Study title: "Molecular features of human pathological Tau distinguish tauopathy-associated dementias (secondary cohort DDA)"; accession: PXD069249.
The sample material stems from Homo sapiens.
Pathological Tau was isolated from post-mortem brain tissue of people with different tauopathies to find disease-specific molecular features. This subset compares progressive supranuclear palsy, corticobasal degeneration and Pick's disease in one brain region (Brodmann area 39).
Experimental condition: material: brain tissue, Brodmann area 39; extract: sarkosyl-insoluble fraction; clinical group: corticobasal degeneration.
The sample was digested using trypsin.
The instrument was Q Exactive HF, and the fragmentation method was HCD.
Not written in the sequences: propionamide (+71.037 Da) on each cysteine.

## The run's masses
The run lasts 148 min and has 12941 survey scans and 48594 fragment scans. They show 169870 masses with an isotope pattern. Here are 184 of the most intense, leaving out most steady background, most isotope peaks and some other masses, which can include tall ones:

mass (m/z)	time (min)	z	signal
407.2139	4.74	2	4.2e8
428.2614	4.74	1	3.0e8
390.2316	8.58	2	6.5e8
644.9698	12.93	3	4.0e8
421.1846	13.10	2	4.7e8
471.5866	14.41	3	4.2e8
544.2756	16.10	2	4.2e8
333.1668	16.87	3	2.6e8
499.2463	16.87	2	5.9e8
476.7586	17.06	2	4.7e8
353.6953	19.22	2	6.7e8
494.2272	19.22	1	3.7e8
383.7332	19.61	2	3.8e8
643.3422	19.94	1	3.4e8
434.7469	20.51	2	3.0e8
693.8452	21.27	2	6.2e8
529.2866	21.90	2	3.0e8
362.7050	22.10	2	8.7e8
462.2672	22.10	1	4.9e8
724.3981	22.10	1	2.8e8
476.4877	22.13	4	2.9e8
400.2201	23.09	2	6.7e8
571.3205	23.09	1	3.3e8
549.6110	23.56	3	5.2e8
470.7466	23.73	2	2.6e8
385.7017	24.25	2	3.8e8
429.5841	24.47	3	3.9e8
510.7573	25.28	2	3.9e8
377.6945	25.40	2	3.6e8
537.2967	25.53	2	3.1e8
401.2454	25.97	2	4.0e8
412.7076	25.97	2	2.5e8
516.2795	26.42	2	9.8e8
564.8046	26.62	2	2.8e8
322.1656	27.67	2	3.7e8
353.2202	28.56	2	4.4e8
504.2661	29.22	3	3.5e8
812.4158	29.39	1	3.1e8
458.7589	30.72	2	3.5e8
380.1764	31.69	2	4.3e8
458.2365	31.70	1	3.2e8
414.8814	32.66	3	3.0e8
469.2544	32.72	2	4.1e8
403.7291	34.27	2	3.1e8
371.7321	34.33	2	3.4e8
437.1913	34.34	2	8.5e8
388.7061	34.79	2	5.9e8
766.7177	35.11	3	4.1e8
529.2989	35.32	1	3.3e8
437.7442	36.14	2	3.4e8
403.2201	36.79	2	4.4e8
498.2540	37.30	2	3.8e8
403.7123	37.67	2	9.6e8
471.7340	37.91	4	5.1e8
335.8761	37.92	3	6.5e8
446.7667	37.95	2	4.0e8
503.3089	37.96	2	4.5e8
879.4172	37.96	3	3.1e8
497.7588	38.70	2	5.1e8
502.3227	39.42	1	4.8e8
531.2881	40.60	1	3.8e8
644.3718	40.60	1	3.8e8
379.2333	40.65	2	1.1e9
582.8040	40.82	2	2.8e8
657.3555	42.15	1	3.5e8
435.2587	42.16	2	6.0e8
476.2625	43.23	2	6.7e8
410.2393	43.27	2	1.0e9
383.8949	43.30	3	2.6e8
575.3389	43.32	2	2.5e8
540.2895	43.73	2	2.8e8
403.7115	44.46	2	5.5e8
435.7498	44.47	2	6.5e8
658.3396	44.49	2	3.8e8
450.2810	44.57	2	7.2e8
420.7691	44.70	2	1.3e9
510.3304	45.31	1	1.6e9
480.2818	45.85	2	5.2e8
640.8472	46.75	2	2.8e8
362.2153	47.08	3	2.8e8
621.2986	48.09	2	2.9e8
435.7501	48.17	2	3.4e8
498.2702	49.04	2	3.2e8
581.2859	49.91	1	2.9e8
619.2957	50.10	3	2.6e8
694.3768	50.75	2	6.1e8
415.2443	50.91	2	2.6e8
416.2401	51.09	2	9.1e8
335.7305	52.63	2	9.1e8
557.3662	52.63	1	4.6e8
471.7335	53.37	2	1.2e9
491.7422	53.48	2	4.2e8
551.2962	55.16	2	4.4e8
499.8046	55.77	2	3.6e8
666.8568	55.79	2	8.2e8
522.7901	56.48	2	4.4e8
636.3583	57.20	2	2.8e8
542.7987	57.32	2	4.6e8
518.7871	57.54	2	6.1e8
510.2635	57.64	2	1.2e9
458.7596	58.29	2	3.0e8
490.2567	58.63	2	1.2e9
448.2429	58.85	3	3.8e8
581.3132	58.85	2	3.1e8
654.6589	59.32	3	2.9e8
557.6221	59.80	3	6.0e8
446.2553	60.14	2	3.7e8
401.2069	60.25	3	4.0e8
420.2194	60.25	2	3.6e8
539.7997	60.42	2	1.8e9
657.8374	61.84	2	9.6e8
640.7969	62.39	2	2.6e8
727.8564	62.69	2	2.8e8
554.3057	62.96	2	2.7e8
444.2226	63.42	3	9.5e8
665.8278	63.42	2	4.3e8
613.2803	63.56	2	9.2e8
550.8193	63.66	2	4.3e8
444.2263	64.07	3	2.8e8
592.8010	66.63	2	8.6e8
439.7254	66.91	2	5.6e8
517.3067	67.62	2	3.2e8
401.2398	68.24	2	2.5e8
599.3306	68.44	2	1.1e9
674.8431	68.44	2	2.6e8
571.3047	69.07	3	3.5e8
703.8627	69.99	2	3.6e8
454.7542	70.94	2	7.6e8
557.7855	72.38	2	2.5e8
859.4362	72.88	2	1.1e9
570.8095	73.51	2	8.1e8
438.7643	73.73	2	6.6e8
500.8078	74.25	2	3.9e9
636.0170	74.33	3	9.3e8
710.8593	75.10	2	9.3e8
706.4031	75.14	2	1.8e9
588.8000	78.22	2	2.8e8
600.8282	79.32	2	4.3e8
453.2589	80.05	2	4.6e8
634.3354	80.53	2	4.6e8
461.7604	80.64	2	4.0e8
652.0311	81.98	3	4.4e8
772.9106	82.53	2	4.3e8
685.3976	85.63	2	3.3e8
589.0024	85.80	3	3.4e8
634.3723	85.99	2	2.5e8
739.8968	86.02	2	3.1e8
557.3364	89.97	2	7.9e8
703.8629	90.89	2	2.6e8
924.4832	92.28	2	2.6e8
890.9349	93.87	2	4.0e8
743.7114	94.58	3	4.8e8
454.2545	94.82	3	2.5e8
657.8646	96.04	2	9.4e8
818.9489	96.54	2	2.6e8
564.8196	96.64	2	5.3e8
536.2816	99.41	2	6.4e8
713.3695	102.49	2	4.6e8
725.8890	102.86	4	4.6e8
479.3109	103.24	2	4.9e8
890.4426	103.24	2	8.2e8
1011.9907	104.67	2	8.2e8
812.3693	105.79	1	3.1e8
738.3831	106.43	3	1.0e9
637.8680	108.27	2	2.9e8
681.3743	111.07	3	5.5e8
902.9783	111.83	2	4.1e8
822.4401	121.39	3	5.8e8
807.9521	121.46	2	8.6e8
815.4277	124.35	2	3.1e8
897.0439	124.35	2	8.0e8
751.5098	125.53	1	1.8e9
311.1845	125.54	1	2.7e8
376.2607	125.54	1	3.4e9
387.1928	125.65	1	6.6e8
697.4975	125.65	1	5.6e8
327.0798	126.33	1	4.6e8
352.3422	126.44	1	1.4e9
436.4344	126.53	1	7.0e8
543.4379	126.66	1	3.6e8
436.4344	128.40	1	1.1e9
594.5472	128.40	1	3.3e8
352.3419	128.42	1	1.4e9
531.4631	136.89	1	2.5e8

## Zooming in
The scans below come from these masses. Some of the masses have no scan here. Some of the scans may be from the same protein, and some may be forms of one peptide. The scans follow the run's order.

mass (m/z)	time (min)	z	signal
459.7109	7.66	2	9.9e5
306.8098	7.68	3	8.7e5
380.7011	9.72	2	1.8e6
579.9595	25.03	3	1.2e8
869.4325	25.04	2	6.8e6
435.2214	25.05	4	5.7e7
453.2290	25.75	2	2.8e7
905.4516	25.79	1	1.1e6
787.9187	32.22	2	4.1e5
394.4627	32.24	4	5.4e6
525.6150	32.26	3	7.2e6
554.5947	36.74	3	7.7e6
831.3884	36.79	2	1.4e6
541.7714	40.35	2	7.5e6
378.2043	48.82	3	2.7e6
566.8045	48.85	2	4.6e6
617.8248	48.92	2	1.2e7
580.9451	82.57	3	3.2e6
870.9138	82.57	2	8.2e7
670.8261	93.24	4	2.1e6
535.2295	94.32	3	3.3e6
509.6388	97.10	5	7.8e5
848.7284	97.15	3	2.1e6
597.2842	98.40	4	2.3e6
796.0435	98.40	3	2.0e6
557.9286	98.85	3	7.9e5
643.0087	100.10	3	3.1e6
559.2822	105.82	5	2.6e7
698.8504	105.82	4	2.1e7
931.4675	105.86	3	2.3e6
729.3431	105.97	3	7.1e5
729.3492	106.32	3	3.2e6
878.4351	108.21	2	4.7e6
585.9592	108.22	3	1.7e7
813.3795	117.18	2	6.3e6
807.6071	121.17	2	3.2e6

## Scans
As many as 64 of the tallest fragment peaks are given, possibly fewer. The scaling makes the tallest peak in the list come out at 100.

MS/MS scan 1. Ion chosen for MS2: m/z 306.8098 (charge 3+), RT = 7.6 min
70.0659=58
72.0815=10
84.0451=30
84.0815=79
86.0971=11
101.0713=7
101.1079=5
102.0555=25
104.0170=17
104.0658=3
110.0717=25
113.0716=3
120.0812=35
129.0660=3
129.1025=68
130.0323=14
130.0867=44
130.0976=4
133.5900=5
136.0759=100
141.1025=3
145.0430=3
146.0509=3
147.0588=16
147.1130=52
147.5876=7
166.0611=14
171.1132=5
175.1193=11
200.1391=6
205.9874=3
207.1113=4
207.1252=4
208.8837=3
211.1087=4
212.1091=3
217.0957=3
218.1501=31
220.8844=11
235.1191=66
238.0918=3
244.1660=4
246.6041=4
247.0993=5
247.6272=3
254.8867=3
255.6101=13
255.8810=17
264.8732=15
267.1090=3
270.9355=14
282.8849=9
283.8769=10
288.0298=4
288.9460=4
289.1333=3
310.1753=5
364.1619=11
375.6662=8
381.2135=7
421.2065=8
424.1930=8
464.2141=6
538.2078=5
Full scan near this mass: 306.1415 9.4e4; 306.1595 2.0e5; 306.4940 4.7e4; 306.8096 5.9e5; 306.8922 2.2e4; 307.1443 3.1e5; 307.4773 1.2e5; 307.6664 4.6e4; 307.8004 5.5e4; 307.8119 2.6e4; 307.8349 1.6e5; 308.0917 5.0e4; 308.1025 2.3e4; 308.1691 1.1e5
Best match: PHECYAK
Confidence in the match: very likely
From: Albumin (ALB, P02768)
Fragment annotation: imm(P) at 70.0659, imm(E-H2O) at 84.0451, imm(K-NH3) at 84.0815, imm(K) at 101.1079, imm(E) at 102.0555, imm(H) at 110.0717, y1-H2O at 129.1025, y1-NH3 at 130.0867, imm(Y) at 136.0759, y1 at 147.1130, y2-H2O at 200.1391, a2 at 207.1252, y2 at 218.1501, b2 at 235.1191, internal HE at 267.1090, b3 at 364.1619, y3 at 381.2135, b4 at 538.2078

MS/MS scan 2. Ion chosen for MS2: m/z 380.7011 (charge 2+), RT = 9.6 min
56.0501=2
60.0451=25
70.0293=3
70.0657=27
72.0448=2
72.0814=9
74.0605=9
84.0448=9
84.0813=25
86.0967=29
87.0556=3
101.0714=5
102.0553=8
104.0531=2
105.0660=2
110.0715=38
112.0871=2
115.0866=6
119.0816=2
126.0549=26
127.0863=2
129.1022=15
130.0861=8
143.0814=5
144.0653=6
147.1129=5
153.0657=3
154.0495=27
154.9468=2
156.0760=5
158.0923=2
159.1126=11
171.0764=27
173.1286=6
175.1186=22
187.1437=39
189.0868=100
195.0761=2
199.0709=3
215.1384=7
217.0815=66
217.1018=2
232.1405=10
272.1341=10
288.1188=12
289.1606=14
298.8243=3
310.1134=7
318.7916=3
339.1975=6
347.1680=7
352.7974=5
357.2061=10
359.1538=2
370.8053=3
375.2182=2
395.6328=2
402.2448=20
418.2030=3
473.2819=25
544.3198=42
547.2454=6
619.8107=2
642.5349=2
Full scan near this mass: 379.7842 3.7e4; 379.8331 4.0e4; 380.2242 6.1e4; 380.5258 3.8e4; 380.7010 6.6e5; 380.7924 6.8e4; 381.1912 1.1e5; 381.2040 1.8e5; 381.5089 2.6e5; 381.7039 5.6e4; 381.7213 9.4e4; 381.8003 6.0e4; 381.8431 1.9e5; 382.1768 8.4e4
Best match: SEAAINR
Confidence in the match: near certain
From: Ferritin heavy chain (FTH1, P02794) (or a close relative)
Fragment annotation: a1 at 60.0451, imm(E-H2O) at 84.0448, imm(L/I) at 86.0967, imm(N) at 87.0556, imm(E) at 102.0553, imm(R-NH3) at 112.0871, internal AA-CO at 115.0866, internal AA at 143.0814, y1-NH3 at 158.0923, y1 at 175.1186, a2 at 189.0868, b2-H2O at 199.0709, b2 at 217.0815, y2-NH3 at 272.1341, b3 at 288.1188, y2 at 289.1606, b4 at 359.1538, y3 at 402.2448, y4 at 473.2819, y5 at 544.3198

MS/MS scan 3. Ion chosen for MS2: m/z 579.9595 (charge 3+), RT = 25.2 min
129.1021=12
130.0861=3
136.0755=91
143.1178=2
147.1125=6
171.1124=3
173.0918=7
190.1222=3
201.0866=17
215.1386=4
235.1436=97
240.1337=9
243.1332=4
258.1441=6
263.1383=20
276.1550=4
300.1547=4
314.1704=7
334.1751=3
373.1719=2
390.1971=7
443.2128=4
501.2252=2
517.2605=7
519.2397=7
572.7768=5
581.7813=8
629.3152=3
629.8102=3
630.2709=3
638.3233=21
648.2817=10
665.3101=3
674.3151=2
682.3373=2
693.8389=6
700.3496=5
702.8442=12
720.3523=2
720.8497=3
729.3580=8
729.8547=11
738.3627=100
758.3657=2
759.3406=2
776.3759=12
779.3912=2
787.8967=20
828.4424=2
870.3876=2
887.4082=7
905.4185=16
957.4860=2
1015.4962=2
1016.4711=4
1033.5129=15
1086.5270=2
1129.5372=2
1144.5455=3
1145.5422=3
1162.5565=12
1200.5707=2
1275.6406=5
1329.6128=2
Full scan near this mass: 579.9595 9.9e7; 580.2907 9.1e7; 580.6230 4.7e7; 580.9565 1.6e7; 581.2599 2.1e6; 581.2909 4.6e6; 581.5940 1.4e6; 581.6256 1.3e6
Best match: YVAEIEKEKEENEK
Confidence in the match: very likely
From: Proteasome subunit alpha type-7 (PSMA7, O14818)
Fragment annotation: y1-H2O at 129.1021, y1-NH3 at 130.0861, imm(Y) at 136.0755, internal VA-CO at 143.1178, y1 at 147.1125, internal VA at 171.1124, internal AE-CO at 173.0918, internal AE at 201.0866, internal EI-CO at 215.1386, a2 at 235.1436, internal EI at 243.1332, y2-H2O at 258.1441, b2 at 263.1383, y2 at 276.1550, internal VAE at 300.1547, internal AEI at 314.1704, b3 at 334.1751, y3-NH3 at 373.1719, y3 at 390.1971, internal AEIE at 443.2128, y4-H2O at 501.2252, y8^2 at 517.2605, y4 at 519.2397, y9-H2O^2 at 572.7768, y9^2 at 581.7813, y10-H2O^2 at 629.3152, y10-NH3^2 at 629.8102, y5-H2O at 630.2709, y10^2 at 638.3233, y5 at 648.2817, y11-H2O^2 at 693.8389, y11^2 at 702.8442, y12-H2O^2 at 729.3580, y12-NH3^2 at 729.8547, y12^2 at 738.3627, y6-H2O at 758.3657, y6 at 776.3759, y13-NH3^2 at 779.3912, y13^2 at 787.8967, y7-H2O at 887.4082, y7 at 905.4185, y8-H2O at 1015.4962, y8 at 1033.5129, y9-H2O at 1144.5455, y9-H2O M+1 at 1145.5422, y9 at 1162.5565, y10 at 1275.6406

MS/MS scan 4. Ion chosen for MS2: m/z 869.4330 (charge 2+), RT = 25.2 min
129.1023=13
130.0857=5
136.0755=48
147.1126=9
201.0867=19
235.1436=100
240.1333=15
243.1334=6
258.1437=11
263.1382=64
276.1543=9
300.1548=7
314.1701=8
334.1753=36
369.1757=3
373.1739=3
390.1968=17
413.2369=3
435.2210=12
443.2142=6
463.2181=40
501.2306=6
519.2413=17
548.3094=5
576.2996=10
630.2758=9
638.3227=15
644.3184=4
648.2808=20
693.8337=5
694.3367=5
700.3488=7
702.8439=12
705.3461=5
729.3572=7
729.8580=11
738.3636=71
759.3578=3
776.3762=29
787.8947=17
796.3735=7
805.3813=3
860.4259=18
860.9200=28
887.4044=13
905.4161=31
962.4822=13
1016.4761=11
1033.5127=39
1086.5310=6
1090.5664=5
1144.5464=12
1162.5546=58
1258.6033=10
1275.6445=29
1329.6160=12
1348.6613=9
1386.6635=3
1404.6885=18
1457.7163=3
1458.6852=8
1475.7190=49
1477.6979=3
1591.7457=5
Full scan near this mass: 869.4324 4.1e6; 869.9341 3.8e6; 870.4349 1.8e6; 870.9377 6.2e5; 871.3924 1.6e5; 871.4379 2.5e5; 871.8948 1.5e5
Same neutral mass as scan 3, at another charge and at about the same time. Recurring here: scan 3's y7, y8, y9, y10, y10^2, y11^2, y12^2 and y13^2.
Best match: YVAEIEKEKEENEK
Confidence in the match: near certain
From: Proteasome subunit alpha type-7 (PSMA7, O14818)
Fragment annotation: y1-H2O at 129.1023, y1-NH3 at 130.0857, imm(Y) at 136.0755, y1 at 147.1126, internal AE at 201.0867, a2 at 235.1436, internal EI at 243.1334, y2-H2O at 258.1437, b2 at 263.1382, y2 at 276.1543, internal VAE at 300.1548, internal AEI at 314.1701, b3 at 334.1753, y3-NH3 at 373.1739, y3 at 390.1968, internal VAEI at 413.2369, a4 at 435.2210, internal AEIE at 443.2142, b4 at 463.2181, y4-H2O at 501.2306, y4 at 519.2413, a5 at 548.3094, b5 at 576.2996, y5-H2O at 630.2758, y10^2 at 638.3227, y5 at 648.2808, y11-H2O^2 at 693.8337, y11-NH3^2 at 694.3367, y11^2 at 702.8439, b6 at 705.3461, y12-H2O^2 at 729.3572, y12-H2O^2 M+1 at 729.8580, y12^2 at 738.3636, y6 at 776.3762, y13^2 at 787.8947, b13^2 at 796.3735, precursor-H2O^2 at 860.4259, precursor-NH3^2 at 860.9200, y7-H2O at 887.4044, y7 at 905.4161, b8 at 962.4822, y8 at 1033.5127, b9 at 1090.5664, y9-H2O at 1144.5464, y9 at 1162.5546, y10-NH3 at 1258.6033, y10 at 1275.6445, b11 at 1348.6613, y11-H2O at 1386.6635, y11 at 1404.6885, y12-H2O at 1457.7163, y12-NH3 at 1458.6852, y12 at 1475.7190, b13 at 1591.7457

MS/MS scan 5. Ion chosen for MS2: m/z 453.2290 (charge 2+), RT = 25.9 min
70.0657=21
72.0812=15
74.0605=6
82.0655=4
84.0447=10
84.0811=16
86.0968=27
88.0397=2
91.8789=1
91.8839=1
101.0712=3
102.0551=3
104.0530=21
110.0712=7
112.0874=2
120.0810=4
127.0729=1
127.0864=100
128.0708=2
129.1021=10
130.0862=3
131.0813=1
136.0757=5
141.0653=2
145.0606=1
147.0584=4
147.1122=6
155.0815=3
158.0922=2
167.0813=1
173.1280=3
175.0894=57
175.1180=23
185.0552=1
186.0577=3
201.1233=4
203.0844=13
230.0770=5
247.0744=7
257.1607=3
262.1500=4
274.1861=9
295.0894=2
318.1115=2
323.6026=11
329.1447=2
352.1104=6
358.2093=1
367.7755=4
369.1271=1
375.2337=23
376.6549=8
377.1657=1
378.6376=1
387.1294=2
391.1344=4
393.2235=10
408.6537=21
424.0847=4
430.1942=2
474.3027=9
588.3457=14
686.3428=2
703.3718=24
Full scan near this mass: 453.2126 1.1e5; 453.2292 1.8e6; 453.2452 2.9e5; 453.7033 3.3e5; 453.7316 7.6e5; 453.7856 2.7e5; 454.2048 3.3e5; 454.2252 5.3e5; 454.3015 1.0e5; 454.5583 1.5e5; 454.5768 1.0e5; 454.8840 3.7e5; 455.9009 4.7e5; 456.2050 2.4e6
Best match: AMDNVTVR
Confidence in the match: near certain
From: Neurotrimin (NTM, Q9P121) (or a close relative)
Fragment annotation: imm(V) at 72.0812, imm(T) at 74.0605, imm(D) at 88.0397, imm(M) at 104.0530, imm(R-NH3) at 112.0874, y1-NH3 at 158.0922, a2 at 175.0894, y1 at 175.1180, b2 at 203.0844, y2-NH3 at 257.1607, y2 at 274.1861, b3 at 318.1115, internal DNV at 329.1447, y3-NH3 at 358.2093, y3 at 375.2337, internal DNVT at 430.1942, y4 at 474.3027, y5 at 588.3457, y6-NH3 at 686.3428, y6 at 703.3718

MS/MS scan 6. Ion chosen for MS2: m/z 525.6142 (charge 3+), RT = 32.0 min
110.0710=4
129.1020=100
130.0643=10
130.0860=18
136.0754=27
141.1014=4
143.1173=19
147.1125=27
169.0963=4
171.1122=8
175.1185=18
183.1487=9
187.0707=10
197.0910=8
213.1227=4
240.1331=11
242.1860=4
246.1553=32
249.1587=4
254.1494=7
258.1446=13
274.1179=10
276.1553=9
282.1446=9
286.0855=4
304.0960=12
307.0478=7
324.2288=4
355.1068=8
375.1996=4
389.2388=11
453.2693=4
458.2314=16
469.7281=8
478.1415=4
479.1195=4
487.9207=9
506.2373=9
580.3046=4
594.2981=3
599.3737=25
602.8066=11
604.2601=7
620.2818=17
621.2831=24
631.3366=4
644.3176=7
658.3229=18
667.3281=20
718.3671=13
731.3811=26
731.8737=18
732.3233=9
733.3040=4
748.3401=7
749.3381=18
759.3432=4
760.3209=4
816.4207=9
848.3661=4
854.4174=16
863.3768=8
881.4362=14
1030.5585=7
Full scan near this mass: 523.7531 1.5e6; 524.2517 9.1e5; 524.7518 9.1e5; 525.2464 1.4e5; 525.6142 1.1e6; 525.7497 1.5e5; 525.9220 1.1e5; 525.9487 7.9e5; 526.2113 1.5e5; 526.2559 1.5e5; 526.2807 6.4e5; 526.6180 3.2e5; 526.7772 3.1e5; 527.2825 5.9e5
Best match: LKECCEKPLLEK
Confidence in the match: near certain
From: Albumin (ALB, P02768)
Fragment annotation: y1-H2O at 129.1020, y1-NH3 at 130.0860, y1 at 147.1125, b2 at 242.1860, y2-H2O at 258.1446, y2 at 276.1553, internal PLL at 324.2288, y3 at 389.2388, internal PLLE at 453.2693, internal ECC at 478.1415, y11^3 at 487.9207, y9-NH3^2 at 594.2981, y5 at 599.3737, y9^2 at 602.8066, y10-H2O^2 at 658.3229, y10^2 at 667.3281, y11^2 at 731.3811, b6 at 848.3661, y8 at 1030.5585
Looks chimeric with: EGLQNMEAR [z=2] - y1 at 175.1185, b2 at 187.0707, y2 at 246.1553, y3 at 375.1996, y4 at 506.2373, y5 at 620.2818, y6 at 748.3401

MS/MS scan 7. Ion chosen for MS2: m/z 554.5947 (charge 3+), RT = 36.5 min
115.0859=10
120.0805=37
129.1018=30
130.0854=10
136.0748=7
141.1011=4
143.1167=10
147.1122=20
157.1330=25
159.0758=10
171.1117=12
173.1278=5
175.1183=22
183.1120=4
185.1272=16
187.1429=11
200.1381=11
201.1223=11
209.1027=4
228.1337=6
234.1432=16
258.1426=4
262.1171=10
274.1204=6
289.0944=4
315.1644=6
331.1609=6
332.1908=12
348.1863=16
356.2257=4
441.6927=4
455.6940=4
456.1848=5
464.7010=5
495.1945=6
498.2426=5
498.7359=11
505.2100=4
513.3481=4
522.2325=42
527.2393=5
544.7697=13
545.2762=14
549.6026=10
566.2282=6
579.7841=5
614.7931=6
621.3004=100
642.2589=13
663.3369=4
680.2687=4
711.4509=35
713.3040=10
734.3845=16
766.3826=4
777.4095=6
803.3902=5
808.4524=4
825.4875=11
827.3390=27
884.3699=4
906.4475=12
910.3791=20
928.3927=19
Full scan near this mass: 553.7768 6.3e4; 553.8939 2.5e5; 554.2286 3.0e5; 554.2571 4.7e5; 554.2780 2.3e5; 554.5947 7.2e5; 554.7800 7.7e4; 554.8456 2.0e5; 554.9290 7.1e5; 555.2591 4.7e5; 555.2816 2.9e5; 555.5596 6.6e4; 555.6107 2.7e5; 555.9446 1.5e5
Best match: FNAHGDANTIVCNSK
Confidence in the match: near certain
From: Galectin-1 (LGALS1, P09382)
Fragment annotation: imm(F) at 120.0805, y1-H2O at 129.1018, y1-NH3 at 130.0854, y1 at 147.1122, internal AH at 209.1027, y2 at 234.1432, b2 at 262.1171, internal VC at 274.1204, internal CN at 289.0944, y3-NH3 at 331.1609, y3 at 348.1863, b9-H2O^2 at 455.6940, b9-NH3^2 at 456.1848, b9^2 at 464.7010, y4-NH3 at 505.2100, y4 at 522.2325, b5 at 527.2393, y5 at 621.3004, b6 at 642.2589, b7 at 713.3040, y6 at 734.3845, b8 at 827.3390, b9-H2O at 910.3791, b9 at 928.3927

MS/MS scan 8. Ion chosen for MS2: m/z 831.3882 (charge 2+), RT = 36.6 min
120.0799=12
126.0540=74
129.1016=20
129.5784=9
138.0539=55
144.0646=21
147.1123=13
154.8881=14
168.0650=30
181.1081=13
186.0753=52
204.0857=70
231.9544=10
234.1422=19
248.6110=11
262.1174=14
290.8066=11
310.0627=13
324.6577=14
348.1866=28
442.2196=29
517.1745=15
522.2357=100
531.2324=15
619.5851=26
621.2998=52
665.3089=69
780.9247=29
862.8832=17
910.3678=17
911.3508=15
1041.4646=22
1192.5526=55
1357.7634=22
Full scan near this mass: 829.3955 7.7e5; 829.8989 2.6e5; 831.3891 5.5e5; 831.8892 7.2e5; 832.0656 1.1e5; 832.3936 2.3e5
Same neutral mass as scan 7, at another charge and at about the same time. Recurring here: scan 7's b2, y1, y2, y3, y4 and y5.
Best match: FNAHGDANTIVCNSK
Confidence in the match: near certain
From: Galectin-1 (LGALS1, P09382)
Fragment annotation: imm(F) at 120.0799, y1-H2O at 129.1016, y1 at 147.1123, y2 at 234.1422, b2 at 262.1174, y3 at 348.1866, y4 at 522.2357, y5 at 621.2998, y12^2 at 665.3089, b9-H2O at 910.3678, b9-NH3 at 911.3508, b10 at 1041.4646, y11 at 1192.5526

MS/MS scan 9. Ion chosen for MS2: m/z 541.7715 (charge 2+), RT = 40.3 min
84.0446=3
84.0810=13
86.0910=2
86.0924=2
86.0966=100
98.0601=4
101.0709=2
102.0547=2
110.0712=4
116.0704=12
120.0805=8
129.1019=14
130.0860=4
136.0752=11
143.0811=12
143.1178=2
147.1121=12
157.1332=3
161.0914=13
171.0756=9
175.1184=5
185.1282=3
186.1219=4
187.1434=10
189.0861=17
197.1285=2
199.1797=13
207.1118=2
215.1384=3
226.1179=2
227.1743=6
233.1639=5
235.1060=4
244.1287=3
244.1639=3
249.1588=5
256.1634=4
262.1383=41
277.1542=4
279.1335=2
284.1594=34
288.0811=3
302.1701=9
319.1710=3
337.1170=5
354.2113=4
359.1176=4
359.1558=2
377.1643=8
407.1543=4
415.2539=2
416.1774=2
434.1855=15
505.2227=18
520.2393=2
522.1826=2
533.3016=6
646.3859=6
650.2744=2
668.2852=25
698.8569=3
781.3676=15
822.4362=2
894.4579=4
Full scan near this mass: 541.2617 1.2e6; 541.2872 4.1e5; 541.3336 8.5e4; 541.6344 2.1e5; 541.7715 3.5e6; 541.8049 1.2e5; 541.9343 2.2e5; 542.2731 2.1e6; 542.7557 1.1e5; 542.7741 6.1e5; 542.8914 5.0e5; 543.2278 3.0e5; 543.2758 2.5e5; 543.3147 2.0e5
Best match: STILYAGN[+0.9840]DK
Confidence in the match: near certain
From: Neurotrimin (NTM, Q9P121) (or a close relative)
Fragment annotation: imm(K-NH3) at 84.0810, imm(L/I) at 86.0966, y1-H2O at 129.1019, y1-NH3 at 130.0860, imm(Y) at 136.0752, y1 at 147.1121, a2 at 161.0914, b2-H2O at 171.0756, internal TI-CO at 187.1434, b2 at 189.0861, internal TI-H2O at 197.1285, internal IL-CO at 199.1797, internal YA-CO at 207.1118, internal TI at 215.1384, internal IL at 227.1743, internal YA at 235.1060, y2-H2O at 244.1287, internal LY-CO at 249.1588, y2 at 262.1383, internal LY at 277.1542, b3-H2O at 284.1594, internal GN[+0.9840]D at 288.0811, b3 at 302.1701, internal AGN[+0.9840]D at 359.1176, y3-H2O at 359.1558, y3 at 377.1643, internal YAGN[+0.9840] at 407.1543, b4 at 415.2539, y4-H2O at 416.1774, y4 at 434.1855, y5 at 505.2227, y6-H2O at 650.2744, y6 at 668.2852, y7 at 781.3676, y8 at 894.4579

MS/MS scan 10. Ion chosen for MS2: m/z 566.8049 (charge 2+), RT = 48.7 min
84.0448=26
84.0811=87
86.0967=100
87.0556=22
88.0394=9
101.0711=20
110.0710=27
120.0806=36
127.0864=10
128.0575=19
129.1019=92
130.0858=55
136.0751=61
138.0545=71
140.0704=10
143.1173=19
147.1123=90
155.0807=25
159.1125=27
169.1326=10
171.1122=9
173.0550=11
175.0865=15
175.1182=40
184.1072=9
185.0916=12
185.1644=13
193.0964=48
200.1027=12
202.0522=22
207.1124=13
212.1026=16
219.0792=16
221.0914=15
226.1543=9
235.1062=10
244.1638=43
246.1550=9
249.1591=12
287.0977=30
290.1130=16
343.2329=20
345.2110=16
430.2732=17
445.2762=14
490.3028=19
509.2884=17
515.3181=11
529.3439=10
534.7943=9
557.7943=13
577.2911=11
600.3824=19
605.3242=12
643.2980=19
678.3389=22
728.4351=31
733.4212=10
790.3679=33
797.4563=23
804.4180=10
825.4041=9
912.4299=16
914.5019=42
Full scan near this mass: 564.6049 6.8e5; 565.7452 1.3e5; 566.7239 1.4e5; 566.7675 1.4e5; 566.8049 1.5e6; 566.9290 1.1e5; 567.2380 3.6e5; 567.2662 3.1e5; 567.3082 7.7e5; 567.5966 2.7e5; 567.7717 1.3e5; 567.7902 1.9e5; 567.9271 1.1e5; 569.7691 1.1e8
Best match: DGNLKDFPVK
Confidence in the match: near certain
From: Protein-arginine deiminase type-2 (PADI2, Q9Y2J8)
Fragment annotation: imm(K-NH3) at 84.0811, imm(L/I) at 86.0967, imm(N) at 87.0556, a1 at 88.0394, imm(F) at 120.0806, y1-H2O at 129.1019, y1-NH3 at 130.0858, y1 at 147.1123, b2 at 173.0550, b3 at 287.0977, y3 at 343.2329, y4 at 490.3028, y9^2 at 509.2884, precursor-H2O^2 at 557.7943, y5 at 605.3242, b6 at 643.2980, y6 at 733.4212, b7 at 790.3679
Looks chimeric with: AM[+15.9949]GEQAVALAR [z=2] - y1 at 175.1182, b2 at 219.0792, y2 at 246.1550, y4 at 430.2732, y5 at 529.3439, y6 at 600.3824, y7 at 728.4351, y9 at 914.5019

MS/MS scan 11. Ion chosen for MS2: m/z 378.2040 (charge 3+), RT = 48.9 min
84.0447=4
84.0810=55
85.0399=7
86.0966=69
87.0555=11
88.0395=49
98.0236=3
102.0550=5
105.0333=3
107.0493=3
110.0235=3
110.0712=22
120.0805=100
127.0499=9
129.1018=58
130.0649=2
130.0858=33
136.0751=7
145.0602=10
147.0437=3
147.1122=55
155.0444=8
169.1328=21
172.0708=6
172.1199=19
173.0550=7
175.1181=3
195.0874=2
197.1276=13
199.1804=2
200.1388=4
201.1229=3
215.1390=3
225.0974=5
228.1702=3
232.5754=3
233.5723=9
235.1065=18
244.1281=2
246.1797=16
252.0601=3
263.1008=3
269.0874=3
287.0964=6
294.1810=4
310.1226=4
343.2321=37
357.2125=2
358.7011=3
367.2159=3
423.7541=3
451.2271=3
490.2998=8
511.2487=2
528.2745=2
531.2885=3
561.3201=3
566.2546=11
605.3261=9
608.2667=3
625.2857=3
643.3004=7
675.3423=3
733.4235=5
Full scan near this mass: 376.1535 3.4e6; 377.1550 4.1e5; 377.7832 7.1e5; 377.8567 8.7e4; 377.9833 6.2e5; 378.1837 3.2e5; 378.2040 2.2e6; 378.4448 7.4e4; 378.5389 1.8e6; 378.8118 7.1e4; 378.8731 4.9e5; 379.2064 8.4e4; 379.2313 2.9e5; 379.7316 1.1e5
The same neutral mass as scan 10, at another charge and at about the same time. Recurring here: scan 10's b2, b3, b6, y1, y3, y4, y5 and y6.
Best match: DGNLKDFPVK
Confidence in the match: near certain
From: Protein-arginine deiminase type-2 (PADI2, Q9Y2J8)
Fragment annotation: imm(K-NH3) at 84.0810, imm(L/I) at 86.0966, imm(N) at 87.0555, a1 at 88.0395, imm(F) at 120.0805, y1-H2O at 129.1018, y1-NH3 at 130.0858, a2 at 145.0602, y1 at 147.1122, b2-H2O at 155.0444, internal PV-CO at 169.1328, internal GN at 172.0708, y3^2 at 172.1199, b2 at 173.0550, internal PV at 197.1276, y2-H2O at 228.1702, internal DF-CO at 235.1065, internal KD at 244.1281, y2 at 246.1797, internal DF at 263.1008, b3-H2O at 269.0874, b3 at 287.0964, y3 at 343.2321, internal LKD at 357.2125, y6-NH3^2 at 358.7011, y6^2 at 367.2159, y7^2 at 423.7541, y4 at 490.2998, b5-NH3 at 511.2487, b5 at 528.2745, y5 at 605.3261, b6-H2O at 625.2857, b6 at 643.3004, y6 at 733.4235

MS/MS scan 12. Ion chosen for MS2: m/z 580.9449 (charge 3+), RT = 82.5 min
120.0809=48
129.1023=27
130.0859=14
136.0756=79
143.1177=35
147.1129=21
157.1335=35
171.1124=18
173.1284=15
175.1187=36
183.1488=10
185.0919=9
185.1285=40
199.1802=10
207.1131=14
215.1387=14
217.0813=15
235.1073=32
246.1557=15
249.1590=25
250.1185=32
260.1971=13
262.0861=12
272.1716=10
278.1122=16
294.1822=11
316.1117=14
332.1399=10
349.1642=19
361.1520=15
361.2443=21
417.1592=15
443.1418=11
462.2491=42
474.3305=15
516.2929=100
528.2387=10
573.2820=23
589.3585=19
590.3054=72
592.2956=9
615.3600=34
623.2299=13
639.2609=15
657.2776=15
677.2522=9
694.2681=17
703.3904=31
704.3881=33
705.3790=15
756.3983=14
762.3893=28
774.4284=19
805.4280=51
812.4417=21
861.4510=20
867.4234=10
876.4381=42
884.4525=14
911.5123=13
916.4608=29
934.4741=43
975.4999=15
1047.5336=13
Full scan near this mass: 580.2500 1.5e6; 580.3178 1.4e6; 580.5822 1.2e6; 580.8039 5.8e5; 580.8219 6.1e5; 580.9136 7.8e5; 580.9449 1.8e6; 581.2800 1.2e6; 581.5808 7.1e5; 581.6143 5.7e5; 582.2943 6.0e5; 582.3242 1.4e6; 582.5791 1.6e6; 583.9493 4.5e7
Best match: NYTDEAIETDDLTIK
Confidence in the match: near certain
From: Proteasome subunit alpha type-7 (PSMA7, O14818)
Fragment annotation: y1-H2O at 129.1023, y1-NH3 at 130.0859, imm(Y) at 136.0756, y1 at 147.1129, a2 at 250.1185, y2 at 260.1971, b2 at 278.1122, internal DEA at 316.1117, b3-H2O at 361.1520, y3 at 361.2443, internal TDEA at 417.1592, y4 at 474.3305, y5 at 589.3585, b5 at 623.2299, b6 at 694.2681, y6 at 704.3881, y7 at 805.4280, y8-H2O at 916.4608, y8 at 934.4741

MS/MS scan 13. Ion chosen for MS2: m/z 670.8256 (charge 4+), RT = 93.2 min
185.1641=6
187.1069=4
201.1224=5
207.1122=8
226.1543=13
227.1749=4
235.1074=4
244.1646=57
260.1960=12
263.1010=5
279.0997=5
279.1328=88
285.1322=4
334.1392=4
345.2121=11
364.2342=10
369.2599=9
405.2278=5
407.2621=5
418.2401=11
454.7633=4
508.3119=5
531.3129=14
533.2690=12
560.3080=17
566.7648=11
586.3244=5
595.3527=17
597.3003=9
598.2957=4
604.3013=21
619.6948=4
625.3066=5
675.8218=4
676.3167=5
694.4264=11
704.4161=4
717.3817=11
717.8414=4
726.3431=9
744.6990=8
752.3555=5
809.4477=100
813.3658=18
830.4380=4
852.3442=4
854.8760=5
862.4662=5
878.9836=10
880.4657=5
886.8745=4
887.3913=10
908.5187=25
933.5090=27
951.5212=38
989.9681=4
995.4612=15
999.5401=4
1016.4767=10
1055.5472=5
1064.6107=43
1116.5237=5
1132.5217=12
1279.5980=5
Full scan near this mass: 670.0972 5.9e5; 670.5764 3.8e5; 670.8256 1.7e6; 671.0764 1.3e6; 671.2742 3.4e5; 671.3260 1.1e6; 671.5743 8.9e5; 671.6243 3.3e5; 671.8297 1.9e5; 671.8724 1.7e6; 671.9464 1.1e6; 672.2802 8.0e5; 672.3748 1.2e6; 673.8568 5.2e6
Best match: LVRPEVDVM[+15.9949]CTAFHDNEETFLK
Confidence in the match: near certain
From: Albumin (ALB, P02768)
Fragment annotation: a2 at 185.1641, y2 at 260.1960, b3 at 369.2599, b7^2 at 405.2278, y3 at 407.2621, b8^2 at 454.7633, y4 at 508.3119, y9^2 at 566.7648, b5 at 595.3527, y11^2 at 675.8218, b6 at 694.4264, y12^2 at 726.3431, b7 at 809.4477, y13^2 at 813.3658, y14^2 at 886.8745, b8 at 908.5187, y8 at 995.4612, b9 at 1055.5472, y9 at 1132.5217, y10 at 1279.5980

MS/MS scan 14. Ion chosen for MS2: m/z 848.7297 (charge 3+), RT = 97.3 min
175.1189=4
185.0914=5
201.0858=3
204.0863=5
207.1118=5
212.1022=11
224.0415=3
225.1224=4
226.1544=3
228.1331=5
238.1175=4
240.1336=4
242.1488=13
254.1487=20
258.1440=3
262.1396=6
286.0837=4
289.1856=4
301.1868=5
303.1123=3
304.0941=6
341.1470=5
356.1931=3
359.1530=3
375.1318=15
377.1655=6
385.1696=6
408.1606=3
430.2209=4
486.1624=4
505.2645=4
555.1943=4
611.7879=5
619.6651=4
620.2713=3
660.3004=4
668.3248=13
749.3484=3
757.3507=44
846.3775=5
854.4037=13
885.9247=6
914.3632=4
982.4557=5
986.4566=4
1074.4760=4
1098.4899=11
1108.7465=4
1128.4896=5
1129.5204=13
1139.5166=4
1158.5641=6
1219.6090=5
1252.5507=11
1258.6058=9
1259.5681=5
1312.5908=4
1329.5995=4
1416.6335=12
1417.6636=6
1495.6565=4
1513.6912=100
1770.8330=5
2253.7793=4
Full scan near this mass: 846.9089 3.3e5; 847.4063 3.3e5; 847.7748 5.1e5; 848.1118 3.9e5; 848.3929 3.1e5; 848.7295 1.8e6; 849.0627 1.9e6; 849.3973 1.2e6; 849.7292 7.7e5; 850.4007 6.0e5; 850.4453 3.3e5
Best match: GTLQCEASAVPSAEFQWYKDDK
Confidence in the match: near certain
From: Neurotrimin (NTM, Q9P121)
Fragment annotation: internal PS at 185.0914, internal EA at 201.0858, internal SAV-H2O at 240.1336, internal LQ at 242.1488, b3-H2O at 254.1487, internal SAV at 258.1440, y2 at 262.1396, internal CE-H2O at 286.0837, internal QC at 303.1123, internal CE at 304.0941, y3-H2O at 359.1530, internal CEA at 375.1318, y3 at 377.1655, internal PSAE at 385.1696, y4 at 505.2645, internal PSAEFQ at 660.3004, y5 at 668.3248, y12^2 at 757.3507, y6 at 854.4037, y15^2 at 885.9247, y7 at 982.4557, y19-NH3^2 at 1128.4896, y8 at 1129.5204, y10-NH3 at 1312.5908, y10 at 1329.5995, y11 at 1416.6335, y12 at 1513.6912, y15 at 1770.8330

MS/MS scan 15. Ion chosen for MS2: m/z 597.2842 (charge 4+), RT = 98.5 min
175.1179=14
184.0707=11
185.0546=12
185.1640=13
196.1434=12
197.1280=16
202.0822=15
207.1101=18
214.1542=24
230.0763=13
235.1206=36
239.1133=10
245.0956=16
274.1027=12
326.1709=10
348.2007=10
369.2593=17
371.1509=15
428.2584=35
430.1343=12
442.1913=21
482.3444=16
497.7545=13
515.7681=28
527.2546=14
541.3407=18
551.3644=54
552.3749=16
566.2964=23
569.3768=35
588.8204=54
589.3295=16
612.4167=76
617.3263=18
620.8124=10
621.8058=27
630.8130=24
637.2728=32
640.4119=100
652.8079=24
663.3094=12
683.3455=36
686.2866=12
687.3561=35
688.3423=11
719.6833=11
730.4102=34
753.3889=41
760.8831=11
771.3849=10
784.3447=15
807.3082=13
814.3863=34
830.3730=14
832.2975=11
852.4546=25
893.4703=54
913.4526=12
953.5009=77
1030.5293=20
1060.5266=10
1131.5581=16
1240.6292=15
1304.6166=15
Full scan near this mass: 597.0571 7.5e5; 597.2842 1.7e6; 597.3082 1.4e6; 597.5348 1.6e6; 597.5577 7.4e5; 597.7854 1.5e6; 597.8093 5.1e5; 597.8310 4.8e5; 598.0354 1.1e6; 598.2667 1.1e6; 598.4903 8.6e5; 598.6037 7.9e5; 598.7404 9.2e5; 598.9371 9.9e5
Best match: NDPHLCDFIETHYLNEQVK
Confidence in the match: near certain
From: Ferritin heavy chain (FTH1, P02794)
Fragment annotation: a2 at 202.0822, b2 at 230.0763, internal PHL at 348.2007, y8^2 at 515.7681, y9^2 at 566.2964, y5 at 617.3263, y10-H2O^2 at 621.8058, y10^2 at 630.8130, internal PHLCD at 637.2728, y11^2 at 687.3561, y17^3 at 719.6833, y6 at 730.4102, y12^2 at 760.8831, internal PHLCDF at 784.3447, y7 at 893.4703, y8 at 1030.5293

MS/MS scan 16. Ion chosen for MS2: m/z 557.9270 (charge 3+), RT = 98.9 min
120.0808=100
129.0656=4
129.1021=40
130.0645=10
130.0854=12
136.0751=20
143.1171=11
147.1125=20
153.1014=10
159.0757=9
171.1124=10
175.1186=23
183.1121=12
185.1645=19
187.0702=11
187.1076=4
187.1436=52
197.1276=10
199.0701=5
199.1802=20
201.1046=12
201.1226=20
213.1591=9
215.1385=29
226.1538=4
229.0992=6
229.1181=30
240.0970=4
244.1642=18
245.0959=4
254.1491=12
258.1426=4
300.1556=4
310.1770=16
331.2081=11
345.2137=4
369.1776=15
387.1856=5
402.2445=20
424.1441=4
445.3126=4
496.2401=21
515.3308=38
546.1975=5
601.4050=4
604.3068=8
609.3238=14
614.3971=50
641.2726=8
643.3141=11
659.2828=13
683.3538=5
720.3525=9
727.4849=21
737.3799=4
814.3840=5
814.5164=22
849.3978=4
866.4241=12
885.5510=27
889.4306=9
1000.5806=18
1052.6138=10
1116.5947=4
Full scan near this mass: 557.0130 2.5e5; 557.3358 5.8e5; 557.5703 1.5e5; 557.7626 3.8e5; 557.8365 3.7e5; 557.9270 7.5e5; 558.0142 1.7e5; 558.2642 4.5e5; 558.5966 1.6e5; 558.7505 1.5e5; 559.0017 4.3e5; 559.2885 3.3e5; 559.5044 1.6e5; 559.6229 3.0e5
Best match: QNCELFEQLGEYK
Confidence in the match: near certain
From: Albumin (ALB, P02768)
Fragment annotation: imm(F) at 120.0808, y1-H2O at 129.1021, y1-NH3 at 130.0854, imm(Y) at 136.0751, y1 at 147.1125, internal LGE at 300.1556, y2 at 310.1770, y4 at 496.2401, b4 at 546.1975, y5 at 609.3238, b5-H2O at 641.2726, b5 at 659.2828, y6-NH3 at 720.3525, y6 at 737.3799, y7-NH3 at 849.3978, y7 at 866.4241

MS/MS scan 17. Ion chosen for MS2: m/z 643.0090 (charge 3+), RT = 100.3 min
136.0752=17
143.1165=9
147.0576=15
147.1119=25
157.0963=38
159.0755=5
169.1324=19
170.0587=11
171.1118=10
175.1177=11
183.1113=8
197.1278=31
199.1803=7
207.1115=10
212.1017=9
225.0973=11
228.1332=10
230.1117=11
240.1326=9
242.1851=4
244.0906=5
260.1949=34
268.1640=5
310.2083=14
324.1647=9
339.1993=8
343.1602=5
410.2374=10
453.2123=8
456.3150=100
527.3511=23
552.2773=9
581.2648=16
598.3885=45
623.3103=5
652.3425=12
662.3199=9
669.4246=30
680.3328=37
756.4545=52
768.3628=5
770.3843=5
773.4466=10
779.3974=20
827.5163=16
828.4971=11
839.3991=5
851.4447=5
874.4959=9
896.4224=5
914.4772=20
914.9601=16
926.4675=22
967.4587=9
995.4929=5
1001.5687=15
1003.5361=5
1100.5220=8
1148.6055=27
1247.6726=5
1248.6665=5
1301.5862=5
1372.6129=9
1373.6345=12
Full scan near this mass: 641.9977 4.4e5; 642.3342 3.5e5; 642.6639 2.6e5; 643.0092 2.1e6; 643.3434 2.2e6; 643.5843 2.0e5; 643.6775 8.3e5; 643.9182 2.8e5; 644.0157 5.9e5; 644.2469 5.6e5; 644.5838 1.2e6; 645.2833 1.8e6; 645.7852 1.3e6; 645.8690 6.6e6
Best match: VGADLSHVFCASAAAPVIK
Confidence in the match: near certain
From: ATP-dependent (S)-NAD(P)H-hydrate dehydratase (NAXD, Q8IW45)
Fragment annotation: y1 at 147.1119, b2 at 157.0963, internal AS at 159.0755, internal PV-CO at 169.1324, internal PV at 197.1278, internal ASA-H2O at 212.1017, internal SH at 225.0973, b3 at 228.1332, internal ASA at 230.1117, internal AAP at 240.1326, y2-H2O at 242.1851, internal GAD at 244.0906, y2 at 260.1949, internal APV at 268.1640, internal PVI at 310.2083, internal SHV at 324.1647, internal AAPV at 339.1993, b4 at 343.1602, y4 at 456.3150, y5 at 527.3511, y6 at 598.3885, b7-H2O at 662.3199, y7 at 669.4246, b7 at 680.3328, y8 at 756.4545, b8 at 779.3974, y18^2 at 914.4772, b9 at 926.4675, b10 at 1100.5220, y11 at 1148.6055, y12 at 1247.6726, y12 M+1 at 1248.6665

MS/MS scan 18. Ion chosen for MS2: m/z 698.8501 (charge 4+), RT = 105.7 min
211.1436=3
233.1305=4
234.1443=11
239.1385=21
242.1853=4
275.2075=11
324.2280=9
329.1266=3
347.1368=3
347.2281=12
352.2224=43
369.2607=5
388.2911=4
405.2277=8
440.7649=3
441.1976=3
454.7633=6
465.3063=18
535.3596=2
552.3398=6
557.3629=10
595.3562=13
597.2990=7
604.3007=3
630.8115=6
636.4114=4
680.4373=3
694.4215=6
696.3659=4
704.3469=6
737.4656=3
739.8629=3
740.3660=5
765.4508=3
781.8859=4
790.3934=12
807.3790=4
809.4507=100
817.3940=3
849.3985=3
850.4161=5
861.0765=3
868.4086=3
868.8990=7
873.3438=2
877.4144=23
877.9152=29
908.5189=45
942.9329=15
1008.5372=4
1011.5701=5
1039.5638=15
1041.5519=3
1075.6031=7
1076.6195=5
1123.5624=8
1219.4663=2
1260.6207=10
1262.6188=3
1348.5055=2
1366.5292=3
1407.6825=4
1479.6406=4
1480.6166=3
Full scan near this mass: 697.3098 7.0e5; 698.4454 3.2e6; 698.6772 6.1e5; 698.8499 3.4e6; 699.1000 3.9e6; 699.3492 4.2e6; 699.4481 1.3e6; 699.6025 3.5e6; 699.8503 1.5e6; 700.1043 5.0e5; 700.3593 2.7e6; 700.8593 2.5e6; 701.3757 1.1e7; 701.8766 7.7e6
Relative to scan 13, the neutral mass is about 112.10 Da heavier. The peaks in common include scan 13's b3, b5, b6, b7, b7^2, b8 and b8^2. Shifted by that mass, divided by the ion's charge: that scan's y14^2 to 942.9329 (y15^2 here).
Best match: LVRPEVDVMCTAFHDNEETFLKK
Confidence in the match: near certain
From: Albumin (ALB, P02768)
Fragment annotation: internal LK at 242.1853, y2 at 275.2075, internal CTA-H2O at 329.1266, internal CTA at 347.1368, b3 at 369.2607, y3 at 388.2911, b7^2 at 405.2277, internal PEVD at 441.1976, b8^2 at 454.7633, y4 at 535.3596, b5 at 595.3562, y10^2 at 630.8115, y5 at 636.4114, b6 at 694.4215, y11^2 at 704.3469, y12^2 at 739.8629, y12^2 M+1 at 740.3660, y6 at 765.4508, y13^2 at 790.3934, b7 at 809.4507, y14-H2O^2 at 868.4086, y14-NH3^2 at 868.8990, y14^2 at 877.4144, y14^2 M+1 at 877.9152, b8 at 908.5189, y15^2 at 942.9329, y8 at 1008.5372, a9 at 1011.5701, b9 at 1039.5638, y9 at 1123.5624, y10 at 1260.6207, y11 at 1407.6825

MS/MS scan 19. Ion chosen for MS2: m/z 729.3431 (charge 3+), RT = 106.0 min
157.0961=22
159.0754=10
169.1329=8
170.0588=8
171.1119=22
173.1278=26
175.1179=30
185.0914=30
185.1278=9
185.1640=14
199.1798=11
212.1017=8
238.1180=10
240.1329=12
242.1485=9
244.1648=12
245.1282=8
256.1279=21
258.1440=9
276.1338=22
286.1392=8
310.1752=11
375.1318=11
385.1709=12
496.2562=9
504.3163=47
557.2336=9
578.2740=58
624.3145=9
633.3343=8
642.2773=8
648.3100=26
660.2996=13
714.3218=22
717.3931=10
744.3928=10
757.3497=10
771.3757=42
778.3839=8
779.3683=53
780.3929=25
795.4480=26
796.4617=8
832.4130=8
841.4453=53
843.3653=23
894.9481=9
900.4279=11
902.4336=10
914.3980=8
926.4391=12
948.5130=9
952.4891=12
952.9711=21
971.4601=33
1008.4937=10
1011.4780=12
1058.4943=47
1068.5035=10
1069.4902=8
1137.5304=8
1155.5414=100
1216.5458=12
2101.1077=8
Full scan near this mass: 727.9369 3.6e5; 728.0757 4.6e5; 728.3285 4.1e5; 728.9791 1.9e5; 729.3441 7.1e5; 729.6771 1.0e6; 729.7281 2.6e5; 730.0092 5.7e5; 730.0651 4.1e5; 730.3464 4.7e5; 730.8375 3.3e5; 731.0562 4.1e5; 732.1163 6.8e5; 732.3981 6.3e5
Compared with scan 14, this peptide measures about 358.16 Da lighter. Shifted by that mass: scan 14's y6 to 496.2562 (y3 here), y8 to 771.3757 (y5 here), y10 to 971.4601 (y7 here), y11 to 1058.4943 (y8 here), y12 to 1155.5414 (y9 here).
Best match: GTLQCEASAVPSAEFQWYK
Confidence in the match: near certain
From: Neurotrimin (NTM, Q9P121)
Fragment annotation: b2 at 159.0754, internal PSA-H2O at 238.1180, internal SAV-H2O at 240.1329, a3 at 244.1648, internal PSA at 256.1279, internal SAV at 258.1440, y2 at 310.1752, internal CEA at 375.1318, internal PSAE at 385.1709, y3 at 496.2562, b5-NH3 at 557.2336, y9^2 at 578.2740, y4 at 624.3145, internal PSAEFQ at 660.2996, y5 at 771.3757, b8-H2O at 843.3653, y6 at 900.4279, b9-H2O at 914.3980, y7 at 971.4601, y8 at 1058.4943, y9-H2O at 1137.5304, y9 at 1155.5414

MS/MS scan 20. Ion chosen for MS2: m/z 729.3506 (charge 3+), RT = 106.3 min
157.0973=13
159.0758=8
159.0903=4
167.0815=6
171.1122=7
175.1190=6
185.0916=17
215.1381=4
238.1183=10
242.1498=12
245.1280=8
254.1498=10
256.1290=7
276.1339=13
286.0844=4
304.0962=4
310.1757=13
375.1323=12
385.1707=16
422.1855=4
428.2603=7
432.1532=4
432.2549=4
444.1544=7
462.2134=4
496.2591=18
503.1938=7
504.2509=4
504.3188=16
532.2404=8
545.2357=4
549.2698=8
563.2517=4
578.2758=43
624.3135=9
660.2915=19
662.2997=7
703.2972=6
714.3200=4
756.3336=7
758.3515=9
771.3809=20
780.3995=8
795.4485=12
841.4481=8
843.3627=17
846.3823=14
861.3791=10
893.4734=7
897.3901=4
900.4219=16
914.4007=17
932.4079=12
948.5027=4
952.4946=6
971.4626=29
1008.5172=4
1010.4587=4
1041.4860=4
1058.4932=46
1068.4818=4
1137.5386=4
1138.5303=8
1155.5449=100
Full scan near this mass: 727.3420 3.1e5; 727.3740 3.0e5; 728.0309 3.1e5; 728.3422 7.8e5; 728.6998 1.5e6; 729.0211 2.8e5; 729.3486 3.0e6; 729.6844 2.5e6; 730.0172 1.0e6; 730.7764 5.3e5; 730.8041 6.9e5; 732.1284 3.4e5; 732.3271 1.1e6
Same precursor as scan 19 and at about the same time. Shared peaks include that scan's y3, y4, y5, y6, y7, y8, y9 and y9^2.
Best match: GTLQCEASAVPSAEFQWYK
Confidence in the match: very likely
From: Neurotrimin (NTM, Q9P121)
Fragment annotation: internal PS-CO at 157.0973, b2 at 159.0758, imm(W) at 159.0903, internal PS-H2O at 167.0815, internal AV at 171.1122, internal PS at 185.0916, internal TL at 215.1381, internal PSA-H2O at 238.1183, internal LQ at 242.1498, b3-H2O at 254.1498, internal PSA at 256.1290, internal FQ at 276.1339, internal CE-H2O at 286.0844, internal CE at 304.0962, y2 at 310.1757, internal CEA at 375.1323, internal PSAE at 385.1707, internal QCE at 432.1532, internal FQW at 462.2134, y3 at 496.2591, internal QCEA at 503.1938, internal PSAEF at 532.2404, internal LQCE at 545.2357, y9^2 at 578.2758, y4 at 624.3135, b7-H2O at 756.3336, y5 at 771.3809, b8-H2O at 843.3627, b8 at 861.3791, y6 at 900.4219, b9-H2O at 914.4007, b9 at 932.4079, y7 at 971.4626, y8 at 1058.4932, y9-H2O at 1137.5386, y9-NH3 at 1138.5303, y9 at 1155.5449

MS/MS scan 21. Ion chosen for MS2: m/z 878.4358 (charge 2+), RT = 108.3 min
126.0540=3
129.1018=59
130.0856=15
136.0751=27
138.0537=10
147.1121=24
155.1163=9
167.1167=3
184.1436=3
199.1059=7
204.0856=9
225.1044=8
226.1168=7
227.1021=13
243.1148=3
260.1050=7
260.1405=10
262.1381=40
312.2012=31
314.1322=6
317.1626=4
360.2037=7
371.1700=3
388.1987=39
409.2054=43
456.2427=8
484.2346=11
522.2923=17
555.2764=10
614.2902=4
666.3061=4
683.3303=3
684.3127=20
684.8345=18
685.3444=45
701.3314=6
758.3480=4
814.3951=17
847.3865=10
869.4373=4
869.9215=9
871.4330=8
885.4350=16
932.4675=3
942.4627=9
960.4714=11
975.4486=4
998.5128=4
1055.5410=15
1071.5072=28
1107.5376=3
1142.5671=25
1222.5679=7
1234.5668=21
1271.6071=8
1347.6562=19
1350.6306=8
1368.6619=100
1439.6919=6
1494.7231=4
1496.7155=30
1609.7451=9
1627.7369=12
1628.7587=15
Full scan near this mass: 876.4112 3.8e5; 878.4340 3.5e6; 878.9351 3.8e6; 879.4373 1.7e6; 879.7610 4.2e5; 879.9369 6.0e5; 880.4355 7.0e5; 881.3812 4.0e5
Best match: KMGAPESGLAEYLFDK
Confidence in the match: near certain
From: Ferritin heavy chain (FTH1, P02794)
Fragment annotation: y1-H2O at 129.1018, y1-NH3 at 130.0856, imm(Y) at 136.0751, y1 at 147.1121, internal PE-CO at 199.1059, internal GAP at 226.1168, internal PE at 227.1021, b2-NH3 at 243.1148, internal MGA at 260.1050, b2 at 260.1405, y2 at 262.1381, internal PES at 314.1322, b3 at 317.1626, a4 at 360.2037, b4-NH3 at 371.1700, b4 at 388.1987, y3 at 409.2054, internal PESGL at 484.2346, y4 at 522.2923, internal PESGLA at 555.2764, b6 at 614.2902, y12^2 at 684.8345, y5 at 685.3444, b7 at 701.3314, b8 at 758.3480, y6 at 814.3951, precursor-NH3^2 at 869.9215, b9 at 871.4330, y7 at 885.4350, b10 at 942.4627, y8 at 998.5128, y9 at 1055.5410, b11 at 1071.5072, y10 at 1142.5671, b12 at 1234.5668, y11 at 1271.6071, b13 at 1347.6562, y12-H2O at 1350.6306, y12 at 1368.6619, y13 at 1439.6919, b14 at 1494.7231, y14 at 1496.7155, b15 at 1609.7451, y15 at 1627.7369

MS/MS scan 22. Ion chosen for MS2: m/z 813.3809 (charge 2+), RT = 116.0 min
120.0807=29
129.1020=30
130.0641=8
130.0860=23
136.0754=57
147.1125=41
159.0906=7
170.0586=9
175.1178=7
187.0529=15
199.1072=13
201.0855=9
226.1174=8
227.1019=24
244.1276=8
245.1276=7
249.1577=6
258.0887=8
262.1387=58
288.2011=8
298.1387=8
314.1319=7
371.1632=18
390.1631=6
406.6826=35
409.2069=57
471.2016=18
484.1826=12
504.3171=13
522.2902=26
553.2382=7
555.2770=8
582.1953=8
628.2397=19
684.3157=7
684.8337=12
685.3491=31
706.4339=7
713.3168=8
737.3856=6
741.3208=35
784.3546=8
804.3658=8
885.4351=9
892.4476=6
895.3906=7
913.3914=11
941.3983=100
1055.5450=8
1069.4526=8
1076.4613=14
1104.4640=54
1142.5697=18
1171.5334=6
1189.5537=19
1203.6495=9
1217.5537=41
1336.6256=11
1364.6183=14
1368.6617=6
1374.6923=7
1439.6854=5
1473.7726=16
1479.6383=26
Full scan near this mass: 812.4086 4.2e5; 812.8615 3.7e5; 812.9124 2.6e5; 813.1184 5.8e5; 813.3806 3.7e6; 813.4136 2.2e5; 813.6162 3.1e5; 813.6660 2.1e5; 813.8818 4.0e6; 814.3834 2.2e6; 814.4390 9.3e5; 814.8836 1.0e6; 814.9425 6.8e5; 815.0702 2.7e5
Best match: unknown

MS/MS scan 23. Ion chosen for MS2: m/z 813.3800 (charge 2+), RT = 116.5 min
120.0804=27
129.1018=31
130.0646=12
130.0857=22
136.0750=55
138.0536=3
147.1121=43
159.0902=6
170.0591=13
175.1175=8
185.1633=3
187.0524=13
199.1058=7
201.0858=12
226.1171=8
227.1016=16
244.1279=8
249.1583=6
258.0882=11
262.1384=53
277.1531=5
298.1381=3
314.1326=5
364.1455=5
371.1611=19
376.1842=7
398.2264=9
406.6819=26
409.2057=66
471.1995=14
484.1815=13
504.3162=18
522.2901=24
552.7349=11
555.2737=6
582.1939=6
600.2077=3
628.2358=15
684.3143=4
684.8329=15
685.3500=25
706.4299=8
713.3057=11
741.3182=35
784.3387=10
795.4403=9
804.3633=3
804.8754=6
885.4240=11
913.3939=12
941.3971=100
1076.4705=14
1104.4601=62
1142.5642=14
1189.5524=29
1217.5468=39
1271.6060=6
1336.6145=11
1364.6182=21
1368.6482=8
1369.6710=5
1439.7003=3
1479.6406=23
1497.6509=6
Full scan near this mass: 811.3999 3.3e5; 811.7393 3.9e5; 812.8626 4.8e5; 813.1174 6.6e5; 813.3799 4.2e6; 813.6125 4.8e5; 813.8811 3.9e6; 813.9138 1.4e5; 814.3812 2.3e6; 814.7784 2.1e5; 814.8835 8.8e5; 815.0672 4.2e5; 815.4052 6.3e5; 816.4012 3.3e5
Best match: unidentified

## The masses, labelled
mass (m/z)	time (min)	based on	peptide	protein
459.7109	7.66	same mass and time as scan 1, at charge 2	PHECYAK	ALB
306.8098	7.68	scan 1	PHECYAK	ALB
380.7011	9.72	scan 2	SEAAINR	FTH1 (or a close relative)
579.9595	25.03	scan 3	YVAEIEKEKEENEK	PSMA7
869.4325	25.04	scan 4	YVAEIEKEKEENEK	PSMA7
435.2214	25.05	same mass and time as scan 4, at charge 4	YVAEIEKEKEENEK	PSMA7
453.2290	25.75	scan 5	AMDNVTVR	NTM (or a close relative)
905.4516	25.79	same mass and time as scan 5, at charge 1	AMDNVTVR	NTM (or a close relative)
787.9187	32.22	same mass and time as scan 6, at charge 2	LKECCEKPLLEK	ALB
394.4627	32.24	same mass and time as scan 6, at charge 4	LKECCEKPLLEK	ALB
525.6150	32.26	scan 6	LKECCEKPLLEK	ALB
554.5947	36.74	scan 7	FNAHGDANTIVCNSK	LGALS1
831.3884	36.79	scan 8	FNAHGDANTIVCNSK	LGALS1
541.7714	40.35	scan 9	STILYAGN[+0.9840]DK	NTM (or a close relative)
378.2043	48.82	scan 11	DGNLKDFPVK	PADI2
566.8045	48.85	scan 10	DGNLKDFPVK	PADI2
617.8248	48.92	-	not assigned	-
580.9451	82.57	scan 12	NYTDEAIETDDLTIK	PSMA7
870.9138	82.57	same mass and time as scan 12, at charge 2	NYTDEAIETDDLTIK	PSMA7
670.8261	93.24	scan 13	LVRPEVDVM[+15.9949]CTAFHDNEETFLK	ALB
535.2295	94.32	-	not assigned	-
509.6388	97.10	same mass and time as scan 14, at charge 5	GTLQCEASAVPSAEFQWYKDDK	NTM
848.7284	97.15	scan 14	GTLQCEASAVPSAEFQWYKDDK	NTM
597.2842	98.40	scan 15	NDPHLCDFIETHYLNEQVK	FTH1
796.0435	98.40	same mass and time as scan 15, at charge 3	NDPHLCDFIETHYLNEQVK	FTH1
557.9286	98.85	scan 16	QNCELFEQLGEYK	ALB
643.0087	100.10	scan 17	VGADLSHVFCASAAAPVIK	NAXD
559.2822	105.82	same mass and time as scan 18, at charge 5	LVRPEVDVMCTAFHDNEETFLKK	ALB
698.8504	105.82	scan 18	LVRPEVDVMCTAFHDNEETFLKK	ALB
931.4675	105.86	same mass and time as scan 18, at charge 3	LVRPEVDVMCTAFHDNEETFLKK	ALB
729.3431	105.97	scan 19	GTLQCEASAVPSAEFQWYK	NTM
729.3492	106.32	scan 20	GTLQCEASAVPSAEFQWYK	NTM
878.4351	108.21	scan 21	KMGAPESGLAEYLFDK	FTH1
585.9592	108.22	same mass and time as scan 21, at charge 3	KMGAPESGLAEYLFDK	FTH1
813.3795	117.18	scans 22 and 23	not assigned	-
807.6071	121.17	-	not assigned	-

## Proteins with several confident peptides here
- Scans 1, 6, 13, 16 and 18: 5 peptides of Albumin (ALB, P02768). These scans cover residues 139-161, 299-310, 390-396 and 414-426 of its 609 residues.
- Scans 2, 15 and 21: 3 peptides of Ferritin heavy chain (FTH1, P02794). These scans cover residues 17-23, 126-144 and 158-173 of its 183 residues. 1 of the peptides could also come from a close relative.
- Scans 3, 4 and 12: 2 peptides of Proteasome subunit alpha type-7 (PSMA7, O14818). These scans cover residues 175-189 and 228-241 of its 248 residues.
- Scans 5, 9, 14, 19 and 20: 4 peptides of Neurotrimin (NTM, Q9P121). These scans cover residues 41-48, 72-81 and 239-260 of its 344 residues. 2 of the peptides could also come from a close relative.